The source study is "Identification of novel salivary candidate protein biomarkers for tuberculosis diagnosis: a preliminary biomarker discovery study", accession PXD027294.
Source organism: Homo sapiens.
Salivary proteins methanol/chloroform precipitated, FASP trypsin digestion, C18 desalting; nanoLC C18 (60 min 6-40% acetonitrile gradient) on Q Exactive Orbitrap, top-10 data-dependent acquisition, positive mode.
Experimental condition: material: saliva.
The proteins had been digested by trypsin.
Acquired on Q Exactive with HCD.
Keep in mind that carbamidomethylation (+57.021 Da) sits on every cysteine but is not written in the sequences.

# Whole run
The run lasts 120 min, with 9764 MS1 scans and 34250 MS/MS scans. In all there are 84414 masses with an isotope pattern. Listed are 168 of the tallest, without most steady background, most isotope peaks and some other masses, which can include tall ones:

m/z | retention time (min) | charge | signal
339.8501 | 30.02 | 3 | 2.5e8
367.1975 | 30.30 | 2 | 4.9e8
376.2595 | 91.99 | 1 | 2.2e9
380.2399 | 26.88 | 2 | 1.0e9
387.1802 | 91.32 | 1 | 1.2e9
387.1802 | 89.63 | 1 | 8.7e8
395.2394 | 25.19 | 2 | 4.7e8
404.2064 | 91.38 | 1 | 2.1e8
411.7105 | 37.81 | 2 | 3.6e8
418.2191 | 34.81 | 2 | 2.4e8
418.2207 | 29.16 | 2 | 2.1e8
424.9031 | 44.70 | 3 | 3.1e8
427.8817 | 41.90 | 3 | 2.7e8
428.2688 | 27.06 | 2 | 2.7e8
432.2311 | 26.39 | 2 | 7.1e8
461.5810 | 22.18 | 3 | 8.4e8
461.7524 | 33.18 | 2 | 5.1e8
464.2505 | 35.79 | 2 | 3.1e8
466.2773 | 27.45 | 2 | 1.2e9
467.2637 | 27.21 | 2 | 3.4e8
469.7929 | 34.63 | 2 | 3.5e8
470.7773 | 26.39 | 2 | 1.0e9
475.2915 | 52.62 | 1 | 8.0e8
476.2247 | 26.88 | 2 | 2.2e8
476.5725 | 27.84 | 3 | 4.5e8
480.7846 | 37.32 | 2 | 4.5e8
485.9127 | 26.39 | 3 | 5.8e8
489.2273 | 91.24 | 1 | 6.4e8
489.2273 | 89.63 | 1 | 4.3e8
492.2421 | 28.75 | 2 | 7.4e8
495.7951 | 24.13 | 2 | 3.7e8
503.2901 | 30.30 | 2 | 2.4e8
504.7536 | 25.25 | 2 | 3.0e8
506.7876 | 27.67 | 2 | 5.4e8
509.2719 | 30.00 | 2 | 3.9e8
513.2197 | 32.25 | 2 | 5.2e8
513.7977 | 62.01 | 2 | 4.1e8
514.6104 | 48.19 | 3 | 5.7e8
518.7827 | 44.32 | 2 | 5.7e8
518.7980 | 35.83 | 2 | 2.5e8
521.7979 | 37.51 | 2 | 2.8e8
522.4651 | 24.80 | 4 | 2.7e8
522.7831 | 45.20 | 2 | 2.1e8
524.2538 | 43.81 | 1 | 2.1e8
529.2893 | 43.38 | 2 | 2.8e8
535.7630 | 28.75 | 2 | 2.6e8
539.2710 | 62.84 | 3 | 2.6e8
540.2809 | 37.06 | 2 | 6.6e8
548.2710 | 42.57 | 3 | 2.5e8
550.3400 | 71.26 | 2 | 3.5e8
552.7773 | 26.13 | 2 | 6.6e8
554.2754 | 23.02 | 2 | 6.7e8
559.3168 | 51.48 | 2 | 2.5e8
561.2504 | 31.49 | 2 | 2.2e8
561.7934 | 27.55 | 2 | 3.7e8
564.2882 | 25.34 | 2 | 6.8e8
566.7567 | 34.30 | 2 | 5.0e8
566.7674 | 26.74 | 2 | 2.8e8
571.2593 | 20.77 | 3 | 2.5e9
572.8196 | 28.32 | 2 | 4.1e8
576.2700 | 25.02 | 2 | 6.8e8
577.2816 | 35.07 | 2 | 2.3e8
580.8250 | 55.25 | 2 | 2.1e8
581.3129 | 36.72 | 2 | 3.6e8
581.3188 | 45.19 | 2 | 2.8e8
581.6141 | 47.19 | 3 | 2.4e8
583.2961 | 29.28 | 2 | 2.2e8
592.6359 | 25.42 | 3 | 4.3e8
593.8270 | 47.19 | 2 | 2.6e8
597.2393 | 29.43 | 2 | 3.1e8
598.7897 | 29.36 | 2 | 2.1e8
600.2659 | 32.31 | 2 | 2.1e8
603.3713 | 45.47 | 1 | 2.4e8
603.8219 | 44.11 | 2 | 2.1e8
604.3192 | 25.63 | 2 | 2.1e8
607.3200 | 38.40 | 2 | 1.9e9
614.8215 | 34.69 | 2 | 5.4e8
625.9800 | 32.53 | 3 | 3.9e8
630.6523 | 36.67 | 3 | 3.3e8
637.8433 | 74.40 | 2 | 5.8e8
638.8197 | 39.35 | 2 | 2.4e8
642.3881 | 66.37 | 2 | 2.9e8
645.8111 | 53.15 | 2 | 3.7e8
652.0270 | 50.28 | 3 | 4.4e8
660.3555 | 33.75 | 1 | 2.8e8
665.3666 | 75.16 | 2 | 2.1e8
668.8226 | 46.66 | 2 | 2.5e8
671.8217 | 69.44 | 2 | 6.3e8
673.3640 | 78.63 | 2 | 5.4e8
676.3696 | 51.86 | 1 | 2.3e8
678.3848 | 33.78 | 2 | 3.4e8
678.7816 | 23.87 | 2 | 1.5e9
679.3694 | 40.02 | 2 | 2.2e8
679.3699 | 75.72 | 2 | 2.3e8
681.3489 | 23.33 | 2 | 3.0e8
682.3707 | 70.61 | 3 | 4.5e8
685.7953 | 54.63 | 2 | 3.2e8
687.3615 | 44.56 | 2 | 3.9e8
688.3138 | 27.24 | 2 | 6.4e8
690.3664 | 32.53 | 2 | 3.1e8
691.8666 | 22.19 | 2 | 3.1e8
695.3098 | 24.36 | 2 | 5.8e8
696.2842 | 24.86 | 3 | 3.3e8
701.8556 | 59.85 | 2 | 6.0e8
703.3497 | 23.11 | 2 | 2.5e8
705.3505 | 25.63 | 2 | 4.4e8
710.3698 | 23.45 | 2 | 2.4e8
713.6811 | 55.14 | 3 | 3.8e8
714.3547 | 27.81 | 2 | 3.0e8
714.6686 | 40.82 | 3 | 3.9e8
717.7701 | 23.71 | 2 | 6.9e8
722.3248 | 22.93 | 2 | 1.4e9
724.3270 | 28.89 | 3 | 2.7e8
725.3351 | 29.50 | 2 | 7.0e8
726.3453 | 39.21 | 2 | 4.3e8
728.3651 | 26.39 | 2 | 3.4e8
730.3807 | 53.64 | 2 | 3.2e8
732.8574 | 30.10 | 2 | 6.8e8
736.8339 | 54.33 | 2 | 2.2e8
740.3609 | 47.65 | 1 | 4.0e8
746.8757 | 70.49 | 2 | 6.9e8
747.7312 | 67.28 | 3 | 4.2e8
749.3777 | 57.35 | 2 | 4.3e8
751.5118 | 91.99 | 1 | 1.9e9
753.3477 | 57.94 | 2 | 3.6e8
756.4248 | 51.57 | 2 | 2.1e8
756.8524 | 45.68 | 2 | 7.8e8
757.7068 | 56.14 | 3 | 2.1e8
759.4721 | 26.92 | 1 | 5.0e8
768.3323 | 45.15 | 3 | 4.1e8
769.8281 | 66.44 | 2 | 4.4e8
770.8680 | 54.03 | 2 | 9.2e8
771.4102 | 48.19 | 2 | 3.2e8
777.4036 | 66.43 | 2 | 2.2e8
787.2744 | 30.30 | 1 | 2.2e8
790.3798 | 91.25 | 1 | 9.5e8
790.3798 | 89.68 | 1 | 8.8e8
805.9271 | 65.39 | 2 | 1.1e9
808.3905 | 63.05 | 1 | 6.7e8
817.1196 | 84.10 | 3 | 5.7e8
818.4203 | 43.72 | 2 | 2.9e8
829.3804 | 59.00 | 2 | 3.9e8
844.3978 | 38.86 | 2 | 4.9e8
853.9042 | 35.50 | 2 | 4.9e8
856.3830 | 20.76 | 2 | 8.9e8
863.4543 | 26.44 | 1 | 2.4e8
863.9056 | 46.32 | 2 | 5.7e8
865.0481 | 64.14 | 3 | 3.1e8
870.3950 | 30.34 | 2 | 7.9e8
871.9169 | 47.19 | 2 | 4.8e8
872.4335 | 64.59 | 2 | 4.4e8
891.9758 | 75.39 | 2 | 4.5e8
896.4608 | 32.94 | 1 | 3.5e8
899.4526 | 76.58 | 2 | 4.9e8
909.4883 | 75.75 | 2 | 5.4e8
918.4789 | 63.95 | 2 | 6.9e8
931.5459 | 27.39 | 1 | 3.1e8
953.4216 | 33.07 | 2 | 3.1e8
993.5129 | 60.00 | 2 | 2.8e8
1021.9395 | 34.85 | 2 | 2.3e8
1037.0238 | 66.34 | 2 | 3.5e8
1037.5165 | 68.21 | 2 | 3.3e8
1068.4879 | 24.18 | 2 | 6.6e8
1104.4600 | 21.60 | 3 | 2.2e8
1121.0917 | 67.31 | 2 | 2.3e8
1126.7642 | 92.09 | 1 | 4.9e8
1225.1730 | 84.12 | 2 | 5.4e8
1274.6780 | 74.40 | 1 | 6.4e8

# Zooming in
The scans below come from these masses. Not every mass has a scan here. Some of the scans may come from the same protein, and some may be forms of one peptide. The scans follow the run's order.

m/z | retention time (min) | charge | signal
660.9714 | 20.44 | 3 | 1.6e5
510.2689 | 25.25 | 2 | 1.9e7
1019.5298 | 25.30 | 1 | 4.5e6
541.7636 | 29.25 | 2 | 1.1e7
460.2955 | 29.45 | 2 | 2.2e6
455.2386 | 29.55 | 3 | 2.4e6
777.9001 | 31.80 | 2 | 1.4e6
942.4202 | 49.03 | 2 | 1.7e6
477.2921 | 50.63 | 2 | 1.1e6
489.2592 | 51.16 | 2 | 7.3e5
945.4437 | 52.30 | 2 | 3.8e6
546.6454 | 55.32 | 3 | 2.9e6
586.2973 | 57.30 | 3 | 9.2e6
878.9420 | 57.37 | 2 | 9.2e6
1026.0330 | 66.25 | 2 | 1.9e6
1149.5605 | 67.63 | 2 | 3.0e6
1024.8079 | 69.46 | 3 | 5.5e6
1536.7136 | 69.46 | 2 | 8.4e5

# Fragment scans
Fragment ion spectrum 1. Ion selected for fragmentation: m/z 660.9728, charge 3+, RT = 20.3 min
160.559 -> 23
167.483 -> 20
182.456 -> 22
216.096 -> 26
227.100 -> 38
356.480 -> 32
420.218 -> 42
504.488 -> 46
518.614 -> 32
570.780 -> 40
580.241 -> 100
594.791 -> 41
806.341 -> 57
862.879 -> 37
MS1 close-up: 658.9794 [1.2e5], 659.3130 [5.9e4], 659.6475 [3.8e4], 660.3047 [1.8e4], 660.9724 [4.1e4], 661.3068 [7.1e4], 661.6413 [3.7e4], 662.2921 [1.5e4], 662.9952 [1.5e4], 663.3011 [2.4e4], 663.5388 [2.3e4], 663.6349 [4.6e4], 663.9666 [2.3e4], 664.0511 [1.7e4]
Best match: no reliable match

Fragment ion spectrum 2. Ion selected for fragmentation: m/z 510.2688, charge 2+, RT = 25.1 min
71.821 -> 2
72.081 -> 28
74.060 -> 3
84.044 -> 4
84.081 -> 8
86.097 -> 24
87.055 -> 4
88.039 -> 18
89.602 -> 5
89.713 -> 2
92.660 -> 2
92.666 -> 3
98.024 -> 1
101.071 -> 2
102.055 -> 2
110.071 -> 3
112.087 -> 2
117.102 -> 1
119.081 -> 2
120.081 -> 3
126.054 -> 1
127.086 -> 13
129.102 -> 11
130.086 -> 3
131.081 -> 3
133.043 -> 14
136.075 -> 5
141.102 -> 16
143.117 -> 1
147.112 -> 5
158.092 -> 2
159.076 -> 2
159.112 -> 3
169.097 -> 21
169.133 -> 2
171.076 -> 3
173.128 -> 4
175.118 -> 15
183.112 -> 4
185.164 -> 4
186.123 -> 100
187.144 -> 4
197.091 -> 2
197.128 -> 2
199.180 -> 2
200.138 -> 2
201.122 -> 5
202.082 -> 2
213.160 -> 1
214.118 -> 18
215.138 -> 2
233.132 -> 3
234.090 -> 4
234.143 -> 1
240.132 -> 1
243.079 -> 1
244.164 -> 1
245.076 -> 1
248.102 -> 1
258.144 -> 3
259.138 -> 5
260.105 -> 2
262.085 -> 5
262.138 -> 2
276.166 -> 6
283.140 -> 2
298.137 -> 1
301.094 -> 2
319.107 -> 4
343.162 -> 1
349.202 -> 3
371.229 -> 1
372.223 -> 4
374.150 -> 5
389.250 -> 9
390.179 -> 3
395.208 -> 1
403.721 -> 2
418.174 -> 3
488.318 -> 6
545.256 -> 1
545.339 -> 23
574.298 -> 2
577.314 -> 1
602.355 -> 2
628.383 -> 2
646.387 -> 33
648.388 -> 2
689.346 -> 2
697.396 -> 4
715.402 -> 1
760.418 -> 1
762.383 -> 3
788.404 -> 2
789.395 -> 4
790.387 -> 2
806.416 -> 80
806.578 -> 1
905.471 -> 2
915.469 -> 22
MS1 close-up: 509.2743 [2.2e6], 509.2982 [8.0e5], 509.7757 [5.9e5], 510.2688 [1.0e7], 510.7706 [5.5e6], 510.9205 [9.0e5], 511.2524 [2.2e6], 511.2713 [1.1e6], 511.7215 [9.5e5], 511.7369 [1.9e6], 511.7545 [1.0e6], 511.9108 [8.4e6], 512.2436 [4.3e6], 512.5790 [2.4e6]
Best match: NVCTGVLTR 0.99
From: Azurocidin (AZU1, P20160)
Interpreted peaks: a(2) (186.12); y(7) (806.42); y(6) (646.39); Imm-V (72.08); Imm-L/I (86.10); y(5) (545.34); b(2) (214.12); y(1) (175.12); Imm-C(cam) (133.04); y(3) (389.25); y(4) (488.32); y(2) (276.17); y(2)-NH3 (259.14); int CT (262.09); b(3) (374.15); int CTG (319.11); int CT-CO (234.09); y(3)-NH3 (372.22); y(7)-NH3 (789.40); int VL-CO (185.16); a(1) (87.06); int LT-CO (187.14); int VCTG (418.17); Imm-T (74.06); int TGV (258.14); int TG-CO (131.08); int TG (159.08); y(7)-H2O (788.40); int VC (260.11); int LT-H2O (197.13); int CTG-H2O (301.09); Imm-R-NH3 (112.09); int LT (215.14); b(2)-NH3 (197.09); y(1)-NH3 (158.09); int TGVL (371.23); int TGV-H2O (240.13); int VL (213.16)

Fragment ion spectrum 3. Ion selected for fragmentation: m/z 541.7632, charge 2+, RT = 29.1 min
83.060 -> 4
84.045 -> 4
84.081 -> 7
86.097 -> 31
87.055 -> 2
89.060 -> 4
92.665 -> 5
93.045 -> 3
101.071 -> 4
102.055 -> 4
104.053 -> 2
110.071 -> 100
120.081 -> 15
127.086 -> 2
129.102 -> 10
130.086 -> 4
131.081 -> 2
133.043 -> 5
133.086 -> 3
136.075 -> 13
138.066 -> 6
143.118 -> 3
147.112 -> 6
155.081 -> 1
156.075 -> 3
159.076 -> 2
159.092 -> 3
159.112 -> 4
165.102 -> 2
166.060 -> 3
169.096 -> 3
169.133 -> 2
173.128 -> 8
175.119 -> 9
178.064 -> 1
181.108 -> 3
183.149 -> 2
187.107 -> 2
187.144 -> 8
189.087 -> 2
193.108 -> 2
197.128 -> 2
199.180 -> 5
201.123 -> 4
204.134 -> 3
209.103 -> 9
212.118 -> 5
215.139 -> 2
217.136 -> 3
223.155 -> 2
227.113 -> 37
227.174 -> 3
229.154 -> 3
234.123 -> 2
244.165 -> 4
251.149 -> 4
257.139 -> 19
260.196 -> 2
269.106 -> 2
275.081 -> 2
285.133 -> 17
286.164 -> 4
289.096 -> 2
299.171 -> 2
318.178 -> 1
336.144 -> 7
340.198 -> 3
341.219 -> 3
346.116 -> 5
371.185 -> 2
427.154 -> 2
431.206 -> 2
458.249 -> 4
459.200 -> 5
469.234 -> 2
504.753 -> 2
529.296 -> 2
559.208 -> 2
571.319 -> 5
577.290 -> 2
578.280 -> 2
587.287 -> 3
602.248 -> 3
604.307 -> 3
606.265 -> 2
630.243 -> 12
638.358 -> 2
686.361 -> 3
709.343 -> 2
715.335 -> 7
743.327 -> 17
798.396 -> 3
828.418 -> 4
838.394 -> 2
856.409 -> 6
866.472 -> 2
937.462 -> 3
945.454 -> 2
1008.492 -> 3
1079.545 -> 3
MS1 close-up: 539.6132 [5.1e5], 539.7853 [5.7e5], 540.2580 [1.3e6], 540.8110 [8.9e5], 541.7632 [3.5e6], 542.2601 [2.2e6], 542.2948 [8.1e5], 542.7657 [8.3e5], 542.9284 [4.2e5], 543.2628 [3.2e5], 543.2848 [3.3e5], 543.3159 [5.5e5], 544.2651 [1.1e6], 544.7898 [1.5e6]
Best match: HFCGGALIHA 0.99
From: Azurocidin (AZU1, P20160)
Interpreted peaks: Imm-H (110.07); y(2) (227.11); Imm-L/I (86.10); a(2) (257.14); b(2) (285.13); b(7) (743.33); Imm-F (120.08); b(6) (630.24); y(2)-H2O (209.10); a(7) (715.34); b(8) (856.41); int LI-CO (199.18); Imm-C(cam) (133.04); int CGGA (346.12); int IH (251.15); a(8) (828.42); a(6) (602.25); int LI (227.17); y(3) (340.20); y(8) (798.40); int CGG (275.08); int GGAL (299.17); b(5) (559.21); y(9) (945.45); int IH-CO (223.16); b(8)-H2O (838.39); y(7) (638.36); b(3)-H2O (427.15)

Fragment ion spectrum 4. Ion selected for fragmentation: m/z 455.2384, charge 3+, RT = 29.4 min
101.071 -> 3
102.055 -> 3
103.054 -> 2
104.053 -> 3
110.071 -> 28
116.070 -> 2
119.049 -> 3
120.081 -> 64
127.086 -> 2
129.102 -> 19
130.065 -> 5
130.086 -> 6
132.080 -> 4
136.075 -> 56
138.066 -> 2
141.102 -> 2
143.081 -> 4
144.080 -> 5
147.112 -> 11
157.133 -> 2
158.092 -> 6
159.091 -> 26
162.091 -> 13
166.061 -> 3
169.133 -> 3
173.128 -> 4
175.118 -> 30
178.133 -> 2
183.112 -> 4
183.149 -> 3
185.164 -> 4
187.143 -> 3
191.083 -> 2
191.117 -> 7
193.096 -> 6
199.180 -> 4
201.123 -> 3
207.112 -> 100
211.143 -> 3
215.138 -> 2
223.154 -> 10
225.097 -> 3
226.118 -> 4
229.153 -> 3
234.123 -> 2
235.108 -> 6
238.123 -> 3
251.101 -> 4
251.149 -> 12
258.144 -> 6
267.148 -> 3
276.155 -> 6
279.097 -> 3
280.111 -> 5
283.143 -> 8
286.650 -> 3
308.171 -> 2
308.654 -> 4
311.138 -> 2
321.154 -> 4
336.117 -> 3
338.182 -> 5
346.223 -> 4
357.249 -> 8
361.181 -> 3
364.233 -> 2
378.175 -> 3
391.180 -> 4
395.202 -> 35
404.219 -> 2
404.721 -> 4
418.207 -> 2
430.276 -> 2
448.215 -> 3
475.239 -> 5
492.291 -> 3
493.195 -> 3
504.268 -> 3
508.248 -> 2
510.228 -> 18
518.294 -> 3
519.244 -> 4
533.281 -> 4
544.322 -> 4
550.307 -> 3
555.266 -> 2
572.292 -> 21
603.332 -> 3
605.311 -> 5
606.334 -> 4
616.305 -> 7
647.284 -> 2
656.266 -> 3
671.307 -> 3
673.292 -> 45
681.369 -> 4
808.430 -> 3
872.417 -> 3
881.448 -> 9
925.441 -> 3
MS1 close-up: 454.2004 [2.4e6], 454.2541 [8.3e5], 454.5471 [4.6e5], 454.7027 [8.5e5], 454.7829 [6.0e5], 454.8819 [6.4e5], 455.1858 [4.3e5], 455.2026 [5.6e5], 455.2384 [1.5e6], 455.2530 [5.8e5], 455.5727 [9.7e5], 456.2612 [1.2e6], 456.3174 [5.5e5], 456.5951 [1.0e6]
Best match: HLIQNWPHYR 0.99
From: Peptidoglycan recognition protein 1 (PGLYRP1, O75594)
Interpreted peaks: Imm-Y (136.08); y(1) (175.12); Imm-H (110.07); Imm-W (159.09); y(4) (572.29); b(2) (251.15); a(2) (223.15); y(1)-NH3 (158.09); y(3) (475.24); y(9)-NH3^2 (605.31); y(2) (338.18); b(5) (606.33); b(3)-H2O (346.22); y(2)-NH3 (321.15); y(4)^2 (286.65); b(4) (492.29); y(6) (872.42); y(3)^2 (238.12); Imm-Q (101.07); y(4)-NH3 (555.27); b(3) (364.23)

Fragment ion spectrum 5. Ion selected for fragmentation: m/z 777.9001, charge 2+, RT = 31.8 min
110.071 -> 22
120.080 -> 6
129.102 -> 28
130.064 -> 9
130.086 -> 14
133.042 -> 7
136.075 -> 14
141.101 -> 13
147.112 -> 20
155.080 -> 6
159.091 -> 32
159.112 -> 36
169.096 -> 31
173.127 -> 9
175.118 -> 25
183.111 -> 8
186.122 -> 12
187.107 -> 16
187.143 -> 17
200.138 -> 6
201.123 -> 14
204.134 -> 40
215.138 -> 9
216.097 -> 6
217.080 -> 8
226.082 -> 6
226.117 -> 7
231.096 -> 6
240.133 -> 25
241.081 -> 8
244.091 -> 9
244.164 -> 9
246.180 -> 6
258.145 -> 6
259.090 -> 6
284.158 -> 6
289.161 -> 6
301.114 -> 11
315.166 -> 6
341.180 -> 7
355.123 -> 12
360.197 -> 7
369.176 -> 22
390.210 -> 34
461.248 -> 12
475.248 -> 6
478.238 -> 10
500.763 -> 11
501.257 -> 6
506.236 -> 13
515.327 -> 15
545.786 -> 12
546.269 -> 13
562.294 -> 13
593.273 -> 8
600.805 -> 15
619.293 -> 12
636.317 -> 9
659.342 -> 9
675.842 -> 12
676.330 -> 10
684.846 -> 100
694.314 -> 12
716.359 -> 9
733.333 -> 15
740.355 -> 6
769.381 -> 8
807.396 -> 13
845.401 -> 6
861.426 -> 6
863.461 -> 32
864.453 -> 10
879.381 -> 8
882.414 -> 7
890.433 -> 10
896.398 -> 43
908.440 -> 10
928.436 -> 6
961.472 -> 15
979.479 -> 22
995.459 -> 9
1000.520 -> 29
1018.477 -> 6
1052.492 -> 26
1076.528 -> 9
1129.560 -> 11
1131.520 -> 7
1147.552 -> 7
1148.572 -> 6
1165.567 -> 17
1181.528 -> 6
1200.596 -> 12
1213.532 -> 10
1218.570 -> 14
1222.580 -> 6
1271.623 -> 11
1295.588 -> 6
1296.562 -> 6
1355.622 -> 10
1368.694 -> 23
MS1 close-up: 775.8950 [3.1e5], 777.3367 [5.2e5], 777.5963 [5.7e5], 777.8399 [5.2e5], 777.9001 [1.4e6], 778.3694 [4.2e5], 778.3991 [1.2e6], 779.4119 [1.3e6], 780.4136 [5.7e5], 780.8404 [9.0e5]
Best match: SVPAAEHSTITAWGK 0.99
From: Nicotinamide phosphoribosyltransferase (NAMPT, P43490)
Interpreted peaks: y(13)^2 (684.85); y(2) (204.13); a(2) (159.11); y(3) (390.21); Imm-W (159.09); y(8) (863.46); b(2)-H2O (169.10); y(9) (1000.52); y(1)-H2O (129.10); int PAA (240.13); y(13) (1368.69); int PAAE (369.18); Imm-H (110.07); y(1) (147.11); int TI-CO (187.14); b(12) (1165.57); b(2) (187.11); y(11)^2 (600.81); y(1)-NH3 (130.09); y(5) (562.29); int PAAEH (506.24); y(11) (1200.60); y(13)-H2O^2 (675.84); y(4) (461.25); y(2)-H2O (186.12); y(9)^2 (500.76); y(10) (1129.56); y(12) (1271.62); b(13)^2 (676.33); int TI (215.14); y(12)^2 (636.32); b(11)-H2O (1076.53); p-NH3^2 (769.38); b(12)-H2O (1147.55); b(3) (284.16)

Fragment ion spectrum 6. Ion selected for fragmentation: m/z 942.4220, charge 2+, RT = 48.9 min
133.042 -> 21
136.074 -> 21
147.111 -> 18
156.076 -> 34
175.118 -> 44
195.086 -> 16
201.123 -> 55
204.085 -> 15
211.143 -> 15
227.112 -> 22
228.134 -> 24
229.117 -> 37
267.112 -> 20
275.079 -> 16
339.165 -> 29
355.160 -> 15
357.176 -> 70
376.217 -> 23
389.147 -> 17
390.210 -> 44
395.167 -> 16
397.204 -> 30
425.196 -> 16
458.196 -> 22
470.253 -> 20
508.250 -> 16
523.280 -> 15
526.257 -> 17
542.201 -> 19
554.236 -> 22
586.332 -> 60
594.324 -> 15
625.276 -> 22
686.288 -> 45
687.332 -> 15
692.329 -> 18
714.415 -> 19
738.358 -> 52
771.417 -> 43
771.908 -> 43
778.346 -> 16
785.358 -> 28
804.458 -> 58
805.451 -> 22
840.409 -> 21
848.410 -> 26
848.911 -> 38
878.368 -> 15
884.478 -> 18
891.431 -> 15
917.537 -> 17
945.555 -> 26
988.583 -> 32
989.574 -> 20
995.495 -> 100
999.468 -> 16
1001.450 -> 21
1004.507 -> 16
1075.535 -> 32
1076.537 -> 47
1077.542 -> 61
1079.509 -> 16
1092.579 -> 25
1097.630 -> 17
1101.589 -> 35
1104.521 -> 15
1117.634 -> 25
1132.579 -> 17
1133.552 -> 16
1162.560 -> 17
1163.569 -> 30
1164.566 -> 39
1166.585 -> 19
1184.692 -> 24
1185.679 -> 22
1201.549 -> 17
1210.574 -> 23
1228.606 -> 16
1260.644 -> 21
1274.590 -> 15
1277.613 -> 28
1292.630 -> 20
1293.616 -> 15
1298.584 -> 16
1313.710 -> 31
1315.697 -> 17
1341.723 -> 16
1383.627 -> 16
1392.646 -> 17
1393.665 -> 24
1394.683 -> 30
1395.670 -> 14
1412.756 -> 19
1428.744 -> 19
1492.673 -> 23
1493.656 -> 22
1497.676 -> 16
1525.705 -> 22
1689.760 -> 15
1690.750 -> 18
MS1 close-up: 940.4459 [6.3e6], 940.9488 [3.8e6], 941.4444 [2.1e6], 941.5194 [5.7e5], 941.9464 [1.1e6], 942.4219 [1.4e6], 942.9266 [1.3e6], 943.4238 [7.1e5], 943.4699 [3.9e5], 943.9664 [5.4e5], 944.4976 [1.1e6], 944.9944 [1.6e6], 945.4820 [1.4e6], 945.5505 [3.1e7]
Best match: GGICNGDGGTPLVCEGLAH 0.90
From: Azurocidin (AZU1, P20160)
Interpreted peaks: y(9) (995.50); y(6) (686.29); y(1) (156.08); y(7) (785.36); b(3) (228.13); y(12) (1210.57); y(2) (227.11); Imm-C(cam) (133.04); b(6)-NH3 (542.20); y(5) (526.26); y(5)-H2O (508.25)

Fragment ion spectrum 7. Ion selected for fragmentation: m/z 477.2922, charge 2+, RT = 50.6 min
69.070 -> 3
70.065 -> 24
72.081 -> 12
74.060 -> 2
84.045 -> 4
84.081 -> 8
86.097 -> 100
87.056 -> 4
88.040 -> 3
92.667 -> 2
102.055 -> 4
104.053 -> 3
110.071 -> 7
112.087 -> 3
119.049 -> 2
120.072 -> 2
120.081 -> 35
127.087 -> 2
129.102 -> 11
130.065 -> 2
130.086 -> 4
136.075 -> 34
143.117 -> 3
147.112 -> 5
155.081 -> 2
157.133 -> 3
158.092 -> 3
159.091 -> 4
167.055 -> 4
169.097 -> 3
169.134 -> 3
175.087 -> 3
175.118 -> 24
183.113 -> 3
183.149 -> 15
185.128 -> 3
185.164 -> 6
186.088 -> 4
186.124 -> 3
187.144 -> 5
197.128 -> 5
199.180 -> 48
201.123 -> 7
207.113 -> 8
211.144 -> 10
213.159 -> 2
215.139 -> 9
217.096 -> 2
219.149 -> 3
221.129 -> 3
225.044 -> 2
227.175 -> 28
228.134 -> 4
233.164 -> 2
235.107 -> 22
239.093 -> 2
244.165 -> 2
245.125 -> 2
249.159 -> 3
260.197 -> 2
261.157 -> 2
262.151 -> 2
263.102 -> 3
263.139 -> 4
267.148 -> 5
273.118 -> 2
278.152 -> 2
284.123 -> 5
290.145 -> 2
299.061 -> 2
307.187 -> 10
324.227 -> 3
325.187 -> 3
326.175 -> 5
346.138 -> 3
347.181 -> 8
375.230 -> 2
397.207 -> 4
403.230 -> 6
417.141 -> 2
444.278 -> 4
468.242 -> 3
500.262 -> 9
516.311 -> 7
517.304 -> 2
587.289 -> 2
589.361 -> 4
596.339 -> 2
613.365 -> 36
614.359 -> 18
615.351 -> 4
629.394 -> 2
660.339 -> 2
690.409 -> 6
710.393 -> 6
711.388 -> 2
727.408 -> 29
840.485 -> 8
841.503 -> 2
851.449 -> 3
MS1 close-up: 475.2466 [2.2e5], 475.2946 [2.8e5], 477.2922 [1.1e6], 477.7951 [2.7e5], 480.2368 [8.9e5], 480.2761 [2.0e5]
Best match: ILNPLLDR 0.99
From: Plakophilin-3 (PKP3, Q9Y446)
Interpreted peaks: Imm-L/I (86.10); a(2) (199.18); y(5) (613.37); y(6) (727.41); b(2) (227.18); y(1) (175.12); Imm-P (70.07); int PL-CO (183.15); y(5)^2 (307.19); int PL (211.14); y(7) (840.49); y(4) (516.31); y(3) (403.23); int LN (228.13); Imm-N (87.06); y(1)-NH3 (158.09); Imm-R-NH3 (112.09); int PLL (324.23); int LNP (325.19); Imm-D (88.04); y(5)-NH3 (596.34); y(2) (290.15); y(2)-NH3 (273.12)

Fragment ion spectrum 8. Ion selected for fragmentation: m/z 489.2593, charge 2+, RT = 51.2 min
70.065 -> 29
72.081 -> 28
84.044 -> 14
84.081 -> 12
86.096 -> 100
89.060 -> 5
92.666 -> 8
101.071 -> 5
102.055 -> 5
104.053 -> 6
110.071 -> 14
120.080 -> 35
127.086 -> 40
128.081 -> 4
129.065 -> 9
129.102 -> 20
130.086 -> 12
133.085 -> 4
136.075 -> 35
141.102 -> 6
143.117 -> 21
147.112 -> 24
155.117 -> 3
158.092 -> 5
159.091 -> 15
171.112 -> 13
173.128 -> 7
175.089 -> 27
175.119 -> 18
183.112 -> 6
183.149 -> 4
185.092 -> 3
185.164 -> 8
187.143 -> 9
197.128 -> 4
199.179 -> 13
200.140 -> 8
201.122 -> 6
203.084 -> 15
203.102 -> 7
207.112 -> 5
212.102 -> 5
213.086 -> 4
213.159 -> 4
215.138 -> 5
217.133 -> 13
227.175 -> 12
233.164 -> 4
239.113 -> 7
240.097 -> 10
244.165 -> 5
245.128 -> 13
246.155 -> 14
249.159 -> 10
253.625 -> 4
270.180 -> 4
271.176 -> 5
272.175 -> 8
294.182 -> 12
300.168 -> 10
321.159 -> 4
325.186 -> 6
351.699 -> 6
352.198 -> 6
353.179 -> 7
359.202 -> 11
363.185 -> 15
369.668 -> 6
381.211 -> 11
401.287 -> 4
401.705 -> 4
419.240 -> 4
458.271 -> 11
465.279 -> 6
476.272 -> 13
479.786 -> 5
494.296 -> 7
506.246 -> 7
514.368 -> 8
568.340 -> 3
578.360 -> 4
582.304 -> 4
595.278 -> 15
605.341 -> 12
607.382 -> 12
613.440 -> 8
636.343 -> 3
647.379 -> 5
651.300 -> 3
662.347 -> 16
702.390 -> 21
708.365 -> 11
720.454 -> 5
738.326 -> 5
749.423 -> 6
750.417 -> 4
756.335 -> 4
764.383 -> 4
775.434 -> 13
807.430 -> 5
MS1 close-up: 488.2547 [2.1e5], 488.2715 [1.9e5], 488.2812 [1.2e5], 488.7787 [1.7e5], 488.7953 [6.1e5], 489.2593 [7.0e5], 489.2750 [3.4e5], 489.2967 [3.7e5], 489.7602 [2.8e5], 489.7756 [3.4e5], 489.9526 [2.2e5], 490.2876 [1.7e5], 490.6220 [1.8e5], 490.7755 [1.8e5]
Best match: AMLWLSEK 0.99
From: ATP-dependent 6-phosphofructokinase, liver type (PFKL, P17858)
Interpreted peaks: Imm-L/I (86.10); a(2) (175.09); y(1) (147.11); y(1)-H2O (129.10); y(5) (662.35); y(3) (363.19); b(2) (203.08); Imm-W (159.09); Imm-E-H2O (84.04); y(6) (775.43); y(4) (476.27); y(1)-NH3 (130.09); Imm-K-NH3 (84.08); Imm-M (104.05); Imm-E (102.06)
Probably co-isolated: RHPDYSVVLLLR, charge 3, m/z 489.95; its peaks: y(1) (175.12); y(3) (401.29); b(4) (506.25); y(4) (514.37); y(5) (613.44); b(6) (756.34)

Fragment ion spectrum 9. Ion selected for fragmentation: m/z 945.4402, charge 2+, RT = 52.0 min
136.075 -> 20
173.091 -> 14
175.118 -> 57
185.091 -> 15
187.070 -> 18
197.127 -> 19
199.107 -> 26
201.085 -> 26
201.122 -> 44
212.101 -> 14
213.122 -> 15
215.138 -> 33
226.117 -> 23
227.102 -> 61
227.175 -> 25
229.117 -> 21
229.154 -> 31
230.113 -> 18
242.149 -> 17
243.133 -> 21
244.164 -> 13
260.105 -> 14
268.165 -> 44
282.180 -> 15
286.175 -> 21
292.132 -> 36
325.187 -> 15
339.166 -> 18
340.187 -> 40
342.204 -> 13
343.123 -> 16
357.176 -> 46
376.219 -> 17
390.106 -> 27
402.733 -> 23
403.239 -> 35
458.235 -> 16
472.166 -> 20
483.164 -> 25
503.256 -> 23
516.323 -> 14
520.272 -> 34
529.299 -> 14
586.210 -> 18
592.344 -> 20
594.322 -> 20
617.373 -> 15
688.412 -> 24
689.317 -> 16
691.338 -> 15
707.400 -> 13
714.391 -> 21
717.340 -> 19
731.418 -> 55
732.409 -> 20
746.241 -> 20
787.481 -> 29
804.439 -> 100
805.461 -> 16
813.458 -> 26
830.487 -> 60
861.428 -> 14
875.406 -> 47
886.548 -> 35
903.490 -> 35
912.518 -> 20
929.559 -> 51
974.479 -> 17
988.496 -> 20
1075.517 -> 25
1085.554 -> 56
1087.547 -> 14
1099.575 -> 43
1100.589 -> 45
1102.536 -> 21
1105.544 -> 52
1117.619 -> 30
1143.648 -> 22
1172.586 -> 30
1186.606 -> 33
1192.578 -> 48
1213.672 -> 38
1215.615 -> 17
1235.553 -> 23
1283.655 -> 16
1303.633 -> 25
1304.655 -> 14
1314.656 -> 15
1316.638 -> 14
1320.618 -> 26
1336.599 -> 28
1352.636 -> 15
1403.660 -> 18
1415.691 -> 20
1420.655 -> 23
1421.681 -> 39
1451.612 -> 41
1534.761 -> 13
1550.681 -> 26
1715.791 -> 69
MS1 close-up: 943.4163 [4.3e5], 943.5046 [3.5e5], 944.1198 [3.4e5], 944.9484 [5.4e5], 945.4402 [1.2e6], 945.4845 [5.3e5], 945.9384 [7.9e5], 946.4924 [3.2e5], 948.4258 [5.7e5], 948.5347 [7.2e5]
Best match: PEIVDTCSLASPAS[Formyl]VCR 0.80
From: Leukotriene A-4 hydrolase (LTA4H, P09960), if the peptide is right
Interpreted peaks: b(16) (1715.79); b(2) (227.10); y(1) (175.12); y(8) (875.41); y(13) (1451.61); b(3) (340.19); y(12) (1336.60); a(2) (199.11); y(14) (1550.68); y(10) (1075.52); y(11) (1235.55); y(9) (988.50); y(6) (717.34)

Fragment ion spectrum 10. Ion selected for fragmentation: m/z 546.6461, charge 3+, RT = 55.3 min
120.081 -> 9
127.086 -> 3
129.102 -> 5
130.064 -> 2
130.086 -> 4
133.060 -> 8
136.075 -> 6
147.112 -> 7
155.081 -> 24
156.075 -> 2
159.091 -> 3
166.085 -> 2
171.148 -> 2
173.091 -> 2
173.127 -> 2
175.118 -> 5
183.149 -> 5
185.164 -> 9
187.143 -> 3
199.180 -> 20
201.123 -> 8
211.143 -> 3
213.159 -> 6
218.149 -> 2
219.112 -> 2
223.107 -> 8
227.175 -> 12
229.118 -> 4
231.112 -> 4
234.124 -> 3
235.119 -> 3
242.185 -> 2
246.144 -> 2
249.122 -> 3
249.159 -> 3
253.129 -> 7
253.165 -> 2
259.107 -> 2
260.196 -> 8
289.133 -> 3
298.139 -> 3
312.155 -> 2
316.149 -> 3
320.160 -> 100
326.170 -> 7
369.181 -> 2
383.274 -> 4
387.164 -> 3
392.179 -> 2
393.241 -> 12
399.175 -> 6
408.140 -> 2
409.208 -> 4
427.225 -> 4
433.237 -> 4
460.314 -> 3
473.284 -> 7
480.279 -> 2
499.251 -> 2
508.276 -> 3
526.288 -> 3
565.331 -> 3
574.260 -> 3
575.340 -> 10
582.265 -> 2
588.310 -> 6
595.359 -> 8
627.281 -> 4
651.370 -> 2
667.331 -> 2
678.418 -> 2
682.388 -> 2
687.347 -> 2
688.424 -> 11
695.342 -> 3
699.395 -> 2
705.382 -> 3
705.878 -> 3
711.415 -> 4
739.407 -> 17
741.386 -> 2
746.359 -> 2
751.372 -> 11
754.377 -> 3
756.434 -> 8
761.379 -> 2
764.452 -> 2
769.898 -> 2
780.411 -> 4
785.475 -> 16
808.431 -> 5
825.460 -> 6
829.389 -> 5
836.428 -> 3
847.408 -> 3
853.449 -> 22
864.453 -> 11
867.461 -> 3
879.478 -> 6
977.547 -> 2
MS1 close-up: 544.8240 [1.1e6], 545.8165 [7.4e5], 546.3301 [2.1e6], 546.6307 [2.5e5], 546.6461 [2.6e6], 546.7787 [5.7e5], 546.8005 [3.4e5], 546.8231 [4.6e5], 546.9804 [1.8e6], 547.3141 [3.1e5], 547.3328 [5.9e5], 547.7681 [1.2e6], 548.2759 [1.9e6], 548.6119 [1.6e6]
Best match: IIRPDSGNPLDTVLK 0.99
From: Nicotinamide phosphoribosyltransferase (NAMPT, P43490)
Interpreted peaks: b(8) (853.45); a(2) (199.18); b(7) (739.41); y(7) (785.48); b(2) (227.18); y(7)^2 (393.24); y(6) (688.42); y(5) (575.34); b(5) (595.36); y(2) (260.20); y(1) (147.11); int PLD (326.17); a(8) (825.46); y(1)-H2O (129.10); a(7) (711.42); y(1)-NH3 (130.09); b(3) (383.27); b(8)^2 (427.23); y(4) (460.31); int DTV-H2O (298.14); int PLDTV (526.29); b(8)-NH3 (836.43); int DTV (316.15); b(6) (682.39); y(2)-H2O (242.19)

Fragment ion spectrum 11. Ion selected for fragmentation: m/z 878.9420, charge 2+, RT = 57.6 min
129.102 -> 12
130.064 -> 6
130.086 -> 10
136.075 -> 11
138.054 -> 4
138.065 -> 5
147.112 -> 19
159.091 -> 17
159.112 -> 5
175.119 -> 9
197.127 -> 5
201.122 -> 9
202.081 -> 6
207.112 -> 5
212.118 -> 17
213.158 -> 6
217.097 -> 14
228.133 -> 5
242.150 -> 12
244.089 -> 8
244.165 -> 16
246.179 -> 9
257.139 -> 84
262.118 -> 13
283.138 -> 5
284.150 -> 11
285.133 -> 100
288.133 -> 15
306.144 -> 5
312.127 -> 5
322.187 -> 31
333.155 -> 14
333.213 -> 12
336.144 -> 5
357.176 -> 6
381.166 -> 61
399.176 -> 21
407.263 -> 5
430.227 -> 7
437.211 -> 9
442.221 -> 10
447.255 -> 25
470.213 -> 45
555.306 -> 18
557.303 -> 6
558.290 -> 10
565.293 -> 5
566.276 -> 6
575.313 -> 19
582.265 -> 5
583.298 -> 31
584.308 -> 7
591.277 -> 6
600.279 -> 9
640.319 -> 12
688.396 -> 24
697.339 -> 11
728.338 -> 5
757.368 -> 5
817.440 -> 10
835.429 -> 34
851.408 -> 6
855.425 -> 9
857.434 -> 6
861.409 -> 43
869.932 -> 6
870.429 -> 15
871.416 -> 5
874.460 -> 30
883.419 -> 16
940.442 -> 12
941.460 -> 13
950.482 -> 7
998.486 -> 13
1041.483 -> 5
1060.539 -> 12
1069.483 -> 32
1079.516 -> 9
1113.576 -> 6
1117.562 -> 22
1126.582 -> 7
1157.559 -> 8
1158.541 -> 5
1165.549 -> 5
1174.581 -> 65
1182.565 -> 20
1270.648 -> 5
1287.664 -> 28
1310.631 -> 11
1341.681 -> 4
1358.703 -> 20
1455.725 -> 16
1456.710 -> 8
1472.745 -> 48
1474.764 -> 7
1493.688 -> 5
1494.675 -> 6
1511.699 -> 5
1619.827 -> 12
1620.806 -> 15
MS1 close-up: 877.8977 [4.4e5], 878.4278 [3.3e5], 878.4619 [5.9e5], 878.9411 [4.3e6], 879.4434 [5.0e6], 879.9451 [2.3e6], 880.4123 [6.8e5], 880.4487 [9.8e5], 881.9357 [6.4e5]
Best match: HFNALGGWGELQNSVK 0.99
From: Leukotriene A-4 hydrolase (LTA4H, P09960)
Interpreted peaks: b(2) (285.13); a(2) (257.14); y(11) (1174.58); b(3)-H2O (381.17); y(14) (1472.75); b(4) (470.21); b(10) (1069.48); b(5) (583.30); y(8) (874.46); y(12) (1287.66); y(4) (447.26); y(6) (688.40); y(10) (1117.56); b(3) (399.18); y(13) (1358.70); b(11) (1182.57); y(5) (575.31); y(1) (147.11); a(5) (555.31); Imm-W (159.09); y(14)-NH3 (1455.73); b(8) (883.42); p-NH3^2 (870.43); int FNA (333.16); int FN (262.12); y(9) (1060.54); b(9) (940.44); y(3) (333.21); b(6) (640.32); int LQ (242.15); y(15) (1619.83); y(1)-H2O (129.10); b(7) (697.34); b(12) (1310.63); a(4) (442.22); y(1)-NH3 (130.09); y(5)-NH3 (558.29); y(7) (817.44); a(8) (855.43); y(2) (246.18); y(11)-NH3 (1157.56); y(4)-NH3 (430.23); b(14)-NH3 (1494.68); b(5)-NH3 (566.28); y(5)-H2O (557.30); p-H2O^2 (869.93); y(8)-NH3 (857.43); int NS (202.08); int LGG (228.13); b(11)-NH3 (1165.55); b(14)-H2O (1493.69); y(12)-NH3 (1270.65); b(14) (1511.70); a(10) (1041.48); y(13)-NH3 (1341.68)

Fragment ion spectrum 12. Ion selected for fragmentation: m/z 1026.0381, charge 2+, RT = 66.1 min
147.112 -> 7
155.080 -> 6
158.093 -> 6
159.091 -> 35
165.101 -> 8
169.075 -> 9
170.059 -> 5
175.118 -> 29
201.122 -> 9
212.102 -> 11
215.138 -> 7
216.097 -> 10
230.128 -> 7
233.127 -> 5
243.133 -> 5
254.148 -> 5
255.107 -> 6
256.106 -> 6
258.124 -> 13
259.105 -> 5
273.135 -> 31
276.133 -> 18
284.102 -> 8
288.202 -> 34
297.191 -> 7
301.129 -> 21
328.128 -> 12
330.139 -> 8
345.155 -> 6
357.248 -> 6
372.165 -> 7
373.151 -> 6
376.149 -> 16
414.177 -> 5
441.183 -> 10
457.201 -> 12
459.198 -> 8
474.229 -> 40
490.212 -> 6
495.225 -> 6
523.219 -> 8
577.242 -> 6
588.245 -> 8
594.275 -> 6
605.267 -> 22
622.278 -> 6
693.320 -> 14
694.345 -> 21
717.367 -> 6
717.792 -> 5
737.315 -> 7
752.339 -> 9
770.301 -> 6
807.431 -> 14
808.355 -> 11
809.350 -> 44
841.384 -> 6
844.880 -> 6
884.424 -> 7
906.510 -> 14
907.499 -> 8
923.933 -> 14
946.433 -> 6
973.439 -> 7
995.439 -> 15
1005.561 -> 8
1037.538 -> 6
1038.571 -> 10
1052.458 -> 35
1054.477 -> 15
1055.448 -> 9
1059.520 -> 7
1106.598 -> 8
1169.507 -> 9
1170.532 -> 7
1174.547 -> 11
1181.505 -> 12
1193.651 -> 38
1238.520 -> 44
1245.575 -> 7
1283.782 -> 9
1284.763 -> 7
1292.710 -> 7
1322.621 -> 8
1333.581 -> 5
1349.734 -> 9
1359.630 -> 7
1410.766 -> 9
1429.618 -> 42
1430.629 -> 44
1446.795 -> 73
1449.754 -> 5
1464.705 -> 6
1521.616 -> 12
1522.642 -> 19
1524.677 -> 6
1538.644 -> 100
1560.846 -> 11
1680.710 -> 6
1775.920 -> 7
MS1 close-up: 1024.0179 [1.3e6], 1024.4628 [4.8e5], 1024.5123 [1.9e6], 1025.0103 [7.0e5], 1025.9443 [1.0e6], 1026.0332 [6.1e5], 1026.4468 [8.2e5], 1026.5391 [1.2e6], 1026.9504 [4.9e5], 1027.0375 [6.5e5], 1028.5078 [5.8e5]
Best match: FQSQNPGVSTVVLGAYDLR 0.90
From: Azurocidin (AZU1, P20160)
Interpreted peaks: y(14) (1446.80); y(11) (1193.65); y(2) (288.20); y(1) (175.12); b(5) (605.27); y(6) (694.35); b(2) (276.13); y(7) (807.43); y(8) (906.51); b(2)-H2O (258.12); y(15) (1560.85); y(13) (1349.73); b(5)-NH3 (588.25); y(9) (1005.56); int SQN (330.14); y(10) (1106.60); y(17) (1775.92); y(12) (1292.71); y(1)-NH3 (158.09); b(3)-H2O (345.16); b(8)-NH3 (841.38); int PGV (254.15); b(2)-NH3 (259.11)

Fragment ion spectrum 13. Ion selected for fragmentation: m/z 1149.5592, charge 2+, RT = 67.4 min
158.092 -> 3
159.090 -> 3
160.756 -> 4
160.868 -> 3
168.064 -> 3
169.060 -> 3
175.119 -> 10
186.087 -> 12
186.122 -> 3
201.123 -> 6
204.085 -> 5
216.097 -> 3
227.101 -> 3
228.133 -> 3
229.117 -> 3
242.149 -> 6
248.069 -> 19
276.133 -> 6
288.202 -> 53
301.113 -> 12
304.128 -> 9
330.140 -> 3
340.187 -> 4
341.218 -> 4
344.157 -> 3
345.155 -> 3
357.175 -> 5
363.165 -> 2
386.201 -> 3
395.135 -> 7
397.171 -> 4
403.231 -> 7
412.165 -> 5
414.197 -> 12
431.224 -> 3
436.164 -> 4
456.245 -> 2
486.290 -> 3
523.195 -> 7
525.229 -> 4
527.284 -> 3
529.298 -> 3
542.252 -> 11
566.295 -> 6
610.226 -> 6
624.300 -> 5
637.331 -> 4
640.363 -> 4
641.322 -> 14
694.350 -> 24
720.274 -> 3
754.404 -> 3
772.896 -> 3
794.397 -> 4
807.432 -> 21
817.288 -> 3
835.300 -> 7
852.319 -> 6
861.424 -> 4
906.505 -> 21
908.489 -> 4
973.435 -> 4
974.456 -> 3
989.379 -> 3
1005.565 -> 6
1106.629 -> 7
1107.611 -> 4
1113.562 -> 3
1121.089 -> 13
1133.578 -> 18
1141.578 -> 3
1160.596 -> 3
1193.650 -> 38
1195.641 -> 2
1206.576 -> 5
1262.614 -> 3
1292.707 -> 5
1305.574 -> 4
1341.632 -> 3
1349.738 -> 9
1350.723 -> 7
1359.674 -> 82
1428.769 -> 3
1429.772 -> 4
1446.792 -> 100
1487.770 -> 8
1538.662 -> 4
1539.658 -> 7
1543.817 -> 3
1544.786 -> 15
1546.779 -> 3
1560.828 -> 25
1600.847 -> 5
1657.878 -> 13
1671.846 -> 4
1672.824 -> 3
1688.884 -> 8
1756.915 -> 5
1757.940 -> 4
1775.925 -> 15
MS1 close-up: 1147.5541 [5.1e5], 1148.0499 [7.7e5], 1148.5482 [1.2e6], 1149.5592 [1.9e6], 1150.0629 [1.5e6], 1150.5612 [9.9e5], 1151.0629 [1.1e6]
Against scan 12, the neutral mass is about 247.04 Da heavier. The peaks in common include that scan's y(8), y(9), y(11), y(12), y(13), y(14), y(15) and y(17). Shifted by that mass: scan 12's b(5) to 852.32 (b(7) here).
Best match: SCFQSQNPGVSTVVLGAYDLR 0.99
From: Azurocidin (AZU1, P20160)
Interpreted peaks: y(14) (1446.79); y(2) (288.20); y(11) (1193.65); y(15) (1560.83); y(6) (694.35); y(7) (807.43); y(8) (906.51); b(2) (248.07); y(17) (1775.93); y(1) (175.12); y(13) (1349.74); y(16) (1688.88); b(3) (395.14); y(3) (403.23); b(7)-NH3 (835.30); b(4) (523.20); y(10) (1106.63); b(7) (852.32); int TV (201.12); b(5) (610.23); int LGA (242.15); y(4) (566.30); y(9) (1005.57); int FQ (276.13); y(12) (1292.71); int VLGA (341.22); y(14)-NH3 (1429.77); y(5) (637.33); y(16)-NH3 (1671.85); int CFQ (436.16); y(15)-NH3 (1543.82); int FQS-H2O (345.16); y(14)-H2O (1428.77); int QS (216.10); b(9)-NH3 (989.38); int DL (229.12); int QSQ (344.16); y(3)-NH3 (386.20); y(1)-NH3 (158.09); b(6)-H2O (720.27); int SQN (330.14); int FQS (363.17)

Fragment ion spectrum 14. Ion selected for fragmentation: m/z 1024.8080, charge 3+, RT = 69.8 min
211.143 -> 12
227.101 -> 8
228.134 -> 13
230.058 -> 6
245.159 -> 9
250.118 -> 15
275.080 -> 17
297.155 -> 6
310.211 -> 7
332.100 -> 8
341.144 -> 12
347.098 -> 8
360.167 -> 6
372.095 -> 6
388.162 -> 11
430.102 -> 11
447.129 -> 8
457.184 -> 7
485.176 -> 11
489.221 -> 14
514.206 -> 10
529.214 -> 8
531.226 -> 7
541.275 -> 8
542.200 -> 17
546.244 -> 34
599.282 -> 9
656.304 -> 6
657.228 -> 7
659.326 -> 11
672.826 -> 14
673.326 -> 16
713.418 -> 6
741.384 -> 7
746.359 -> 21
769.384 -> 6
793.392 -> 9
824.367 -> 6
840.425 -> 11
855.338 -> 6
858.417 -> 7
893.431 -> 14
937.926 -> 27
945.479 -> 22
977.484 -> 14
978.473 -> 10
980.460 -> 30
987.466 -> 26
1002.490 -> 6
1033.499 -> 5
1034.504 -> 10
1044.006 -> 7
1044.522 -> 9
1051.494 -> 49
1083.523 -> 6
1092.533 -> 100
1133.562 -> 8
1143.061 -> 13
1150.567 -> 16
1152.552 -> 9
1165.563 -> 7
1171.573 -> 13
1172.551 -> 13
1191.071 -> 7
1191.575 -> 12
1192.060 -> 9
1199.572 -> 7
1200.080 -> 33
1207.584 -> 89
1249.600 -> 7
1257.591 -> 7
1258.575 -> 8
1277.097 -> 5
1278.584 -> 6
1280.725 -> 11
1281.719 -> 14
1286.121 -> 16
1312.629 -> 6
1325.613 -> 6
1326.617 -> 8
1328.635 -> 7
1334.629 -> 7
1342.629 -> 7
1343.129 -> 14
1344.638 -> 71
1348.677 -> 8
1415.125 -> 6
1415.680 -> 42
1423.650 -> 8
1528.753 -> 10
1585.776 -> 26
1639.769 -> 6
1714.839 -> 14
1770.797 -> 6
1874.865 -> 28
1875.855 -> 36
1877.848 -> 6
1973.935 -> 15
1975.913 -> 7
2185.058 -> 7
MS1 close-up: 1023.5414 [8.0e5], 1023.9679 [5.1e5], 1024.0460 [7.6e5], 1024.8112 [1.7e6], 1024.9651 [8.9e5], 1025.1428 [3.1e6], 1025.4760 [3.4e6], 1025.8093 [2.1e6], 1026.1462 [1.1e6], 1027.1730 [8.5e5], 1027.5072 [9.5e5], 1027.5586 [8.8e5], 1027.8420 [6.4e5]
Relative to scan 6, this peptide measures about 1188.57 Da heavier. The peaks in common include that scan's b(3). Moved by the same mass: scan 6's y(1) to 1344.64 (y(13) here), y(2) to 1415.68 (y(14) here), y(5) to 1714.84 (y(17) here), y(6) to 1874.87 (y(18) here), y(7) to 1973.94 (y(19) here).
Best match: GGICNGDGGTPLVCEGLAHGVASFSLGPCGR 0.99
From: Azurocidin (AZU1, P20160)
Interpreted peaks: y(21)^2 (1092.53); y(12) (1207.58); y(13) (1344.64); y(10) (1051.49); y(14) (1415.68); y(18)+i (1875.86); y(5) (546.24); y(24)^2 (1200.08); y(9) (980.46); y(18) (1874.87); y(18)^2 (937.93); y(19)^2 (987.47); y(16) (1585.78); y(7) (746.36); int CN (275.08); b(6)-NH3 (542.20); y(11) (1150.57); y(13)^2+i (673.33); y(26)^2 (1286.12); y(19) (1973.94); y(13)^2 (672.83); y(27)^2 (1343.13); y(8) (893.43); y(4) (489.22); y(17) (1714.84); y(23)^2 (1171.57); b(3) (228.13); y(22)^2 (1143.06); int PL (211.14); y(24)-NH3^2 (1191.58); y(6) (659.33); b(5)-NH3 (485.18); b(4) (388.16); y(19)-H2O^2 (978.47); y(15) (1528.75); int PLVCE (599.28); y(16)^2 (793.39); int CNGD (447.13); int CNG (332.10); y(5)-NH3 (529.21); int CEG (347.10); y(13)-H2O (1326.62); b(7)-NH3 (657.23); int PLV (310.21); y(25)^2 (1257.59); y(27)-NH3^2 (1334.63); y(20)^2 (1044.01); y(24)-H2O^2 (1191.07); int PLVCEG (656.30); a(4) (360.17); y(21)-H2O^2 (1083.52); y(26)-H2O^2 (1277.10); y(10)-H2O (1033.50)

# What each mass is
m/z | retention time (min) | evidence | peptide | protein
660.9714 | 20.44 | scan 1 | no label | -
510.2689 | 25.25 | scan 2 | NVCTGVLTR | AZU1
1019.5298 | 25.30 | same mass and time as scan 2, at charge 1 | NVCTGVLTR | AZU1
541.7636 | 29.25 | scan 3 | HFCGGALIHA | AZU1
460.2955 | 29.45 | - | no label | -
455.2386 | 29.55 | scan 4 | HLIQNWPHYR | PGLYRP1
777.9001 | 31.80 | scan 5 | SVPAAEHSTITAWGK | NAMPT
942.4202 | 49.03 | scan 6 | GGICNGDGGTPLVCEGLAH | AZU1
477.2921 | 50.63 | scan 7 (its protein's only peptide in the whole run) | ILNPLLDR | PKP3 (rests on one peptide)
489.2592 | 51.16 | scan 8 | AMLWLSEK | PFKL
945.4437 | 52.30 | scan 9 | PEIVDTCSLASPAS[Formyl]VCR (uncertain) | LTA4H, if the peptide is right
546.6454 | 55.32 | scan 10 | IIRPDSGNPLDTVLK | NAMPT
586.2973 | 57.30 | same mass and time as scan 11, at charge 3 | HFNALGGWGELQNSVK | LTA4H
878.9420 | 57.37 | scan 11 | HFNALGGWGELQNSVK | LTA4H
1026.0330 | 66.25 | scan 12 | FQSQNPGVSTVVLGAYDLR | AZU1
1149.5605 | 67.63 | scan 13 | SCFQSQNPGVSTVVLGAYDLR | AZU1
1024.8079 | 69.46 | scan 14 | GGICNGDGGTPLVCEGLAHGVASFSLGPCGR | AZU1
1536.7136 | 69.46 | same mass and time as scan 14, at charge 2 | GGICNGDGGTPLVCEGLAHGVASFSLGPCGR | AZU1

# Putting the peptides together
- Scans 2, 3, 6, 12, 13 and 14: 6 peptides of Azurocidin (AZU1, P20160). These scans cover residues 50-59, 67-87, 184-192 and 194-224 of its 251 residues.
- Scans 5 and 10: 2 peptides of Nicotinamide phosphoribosyltransferase (NAMPT, P43490). These scans cover residues 241-255 and 309-323 of its 491 residues.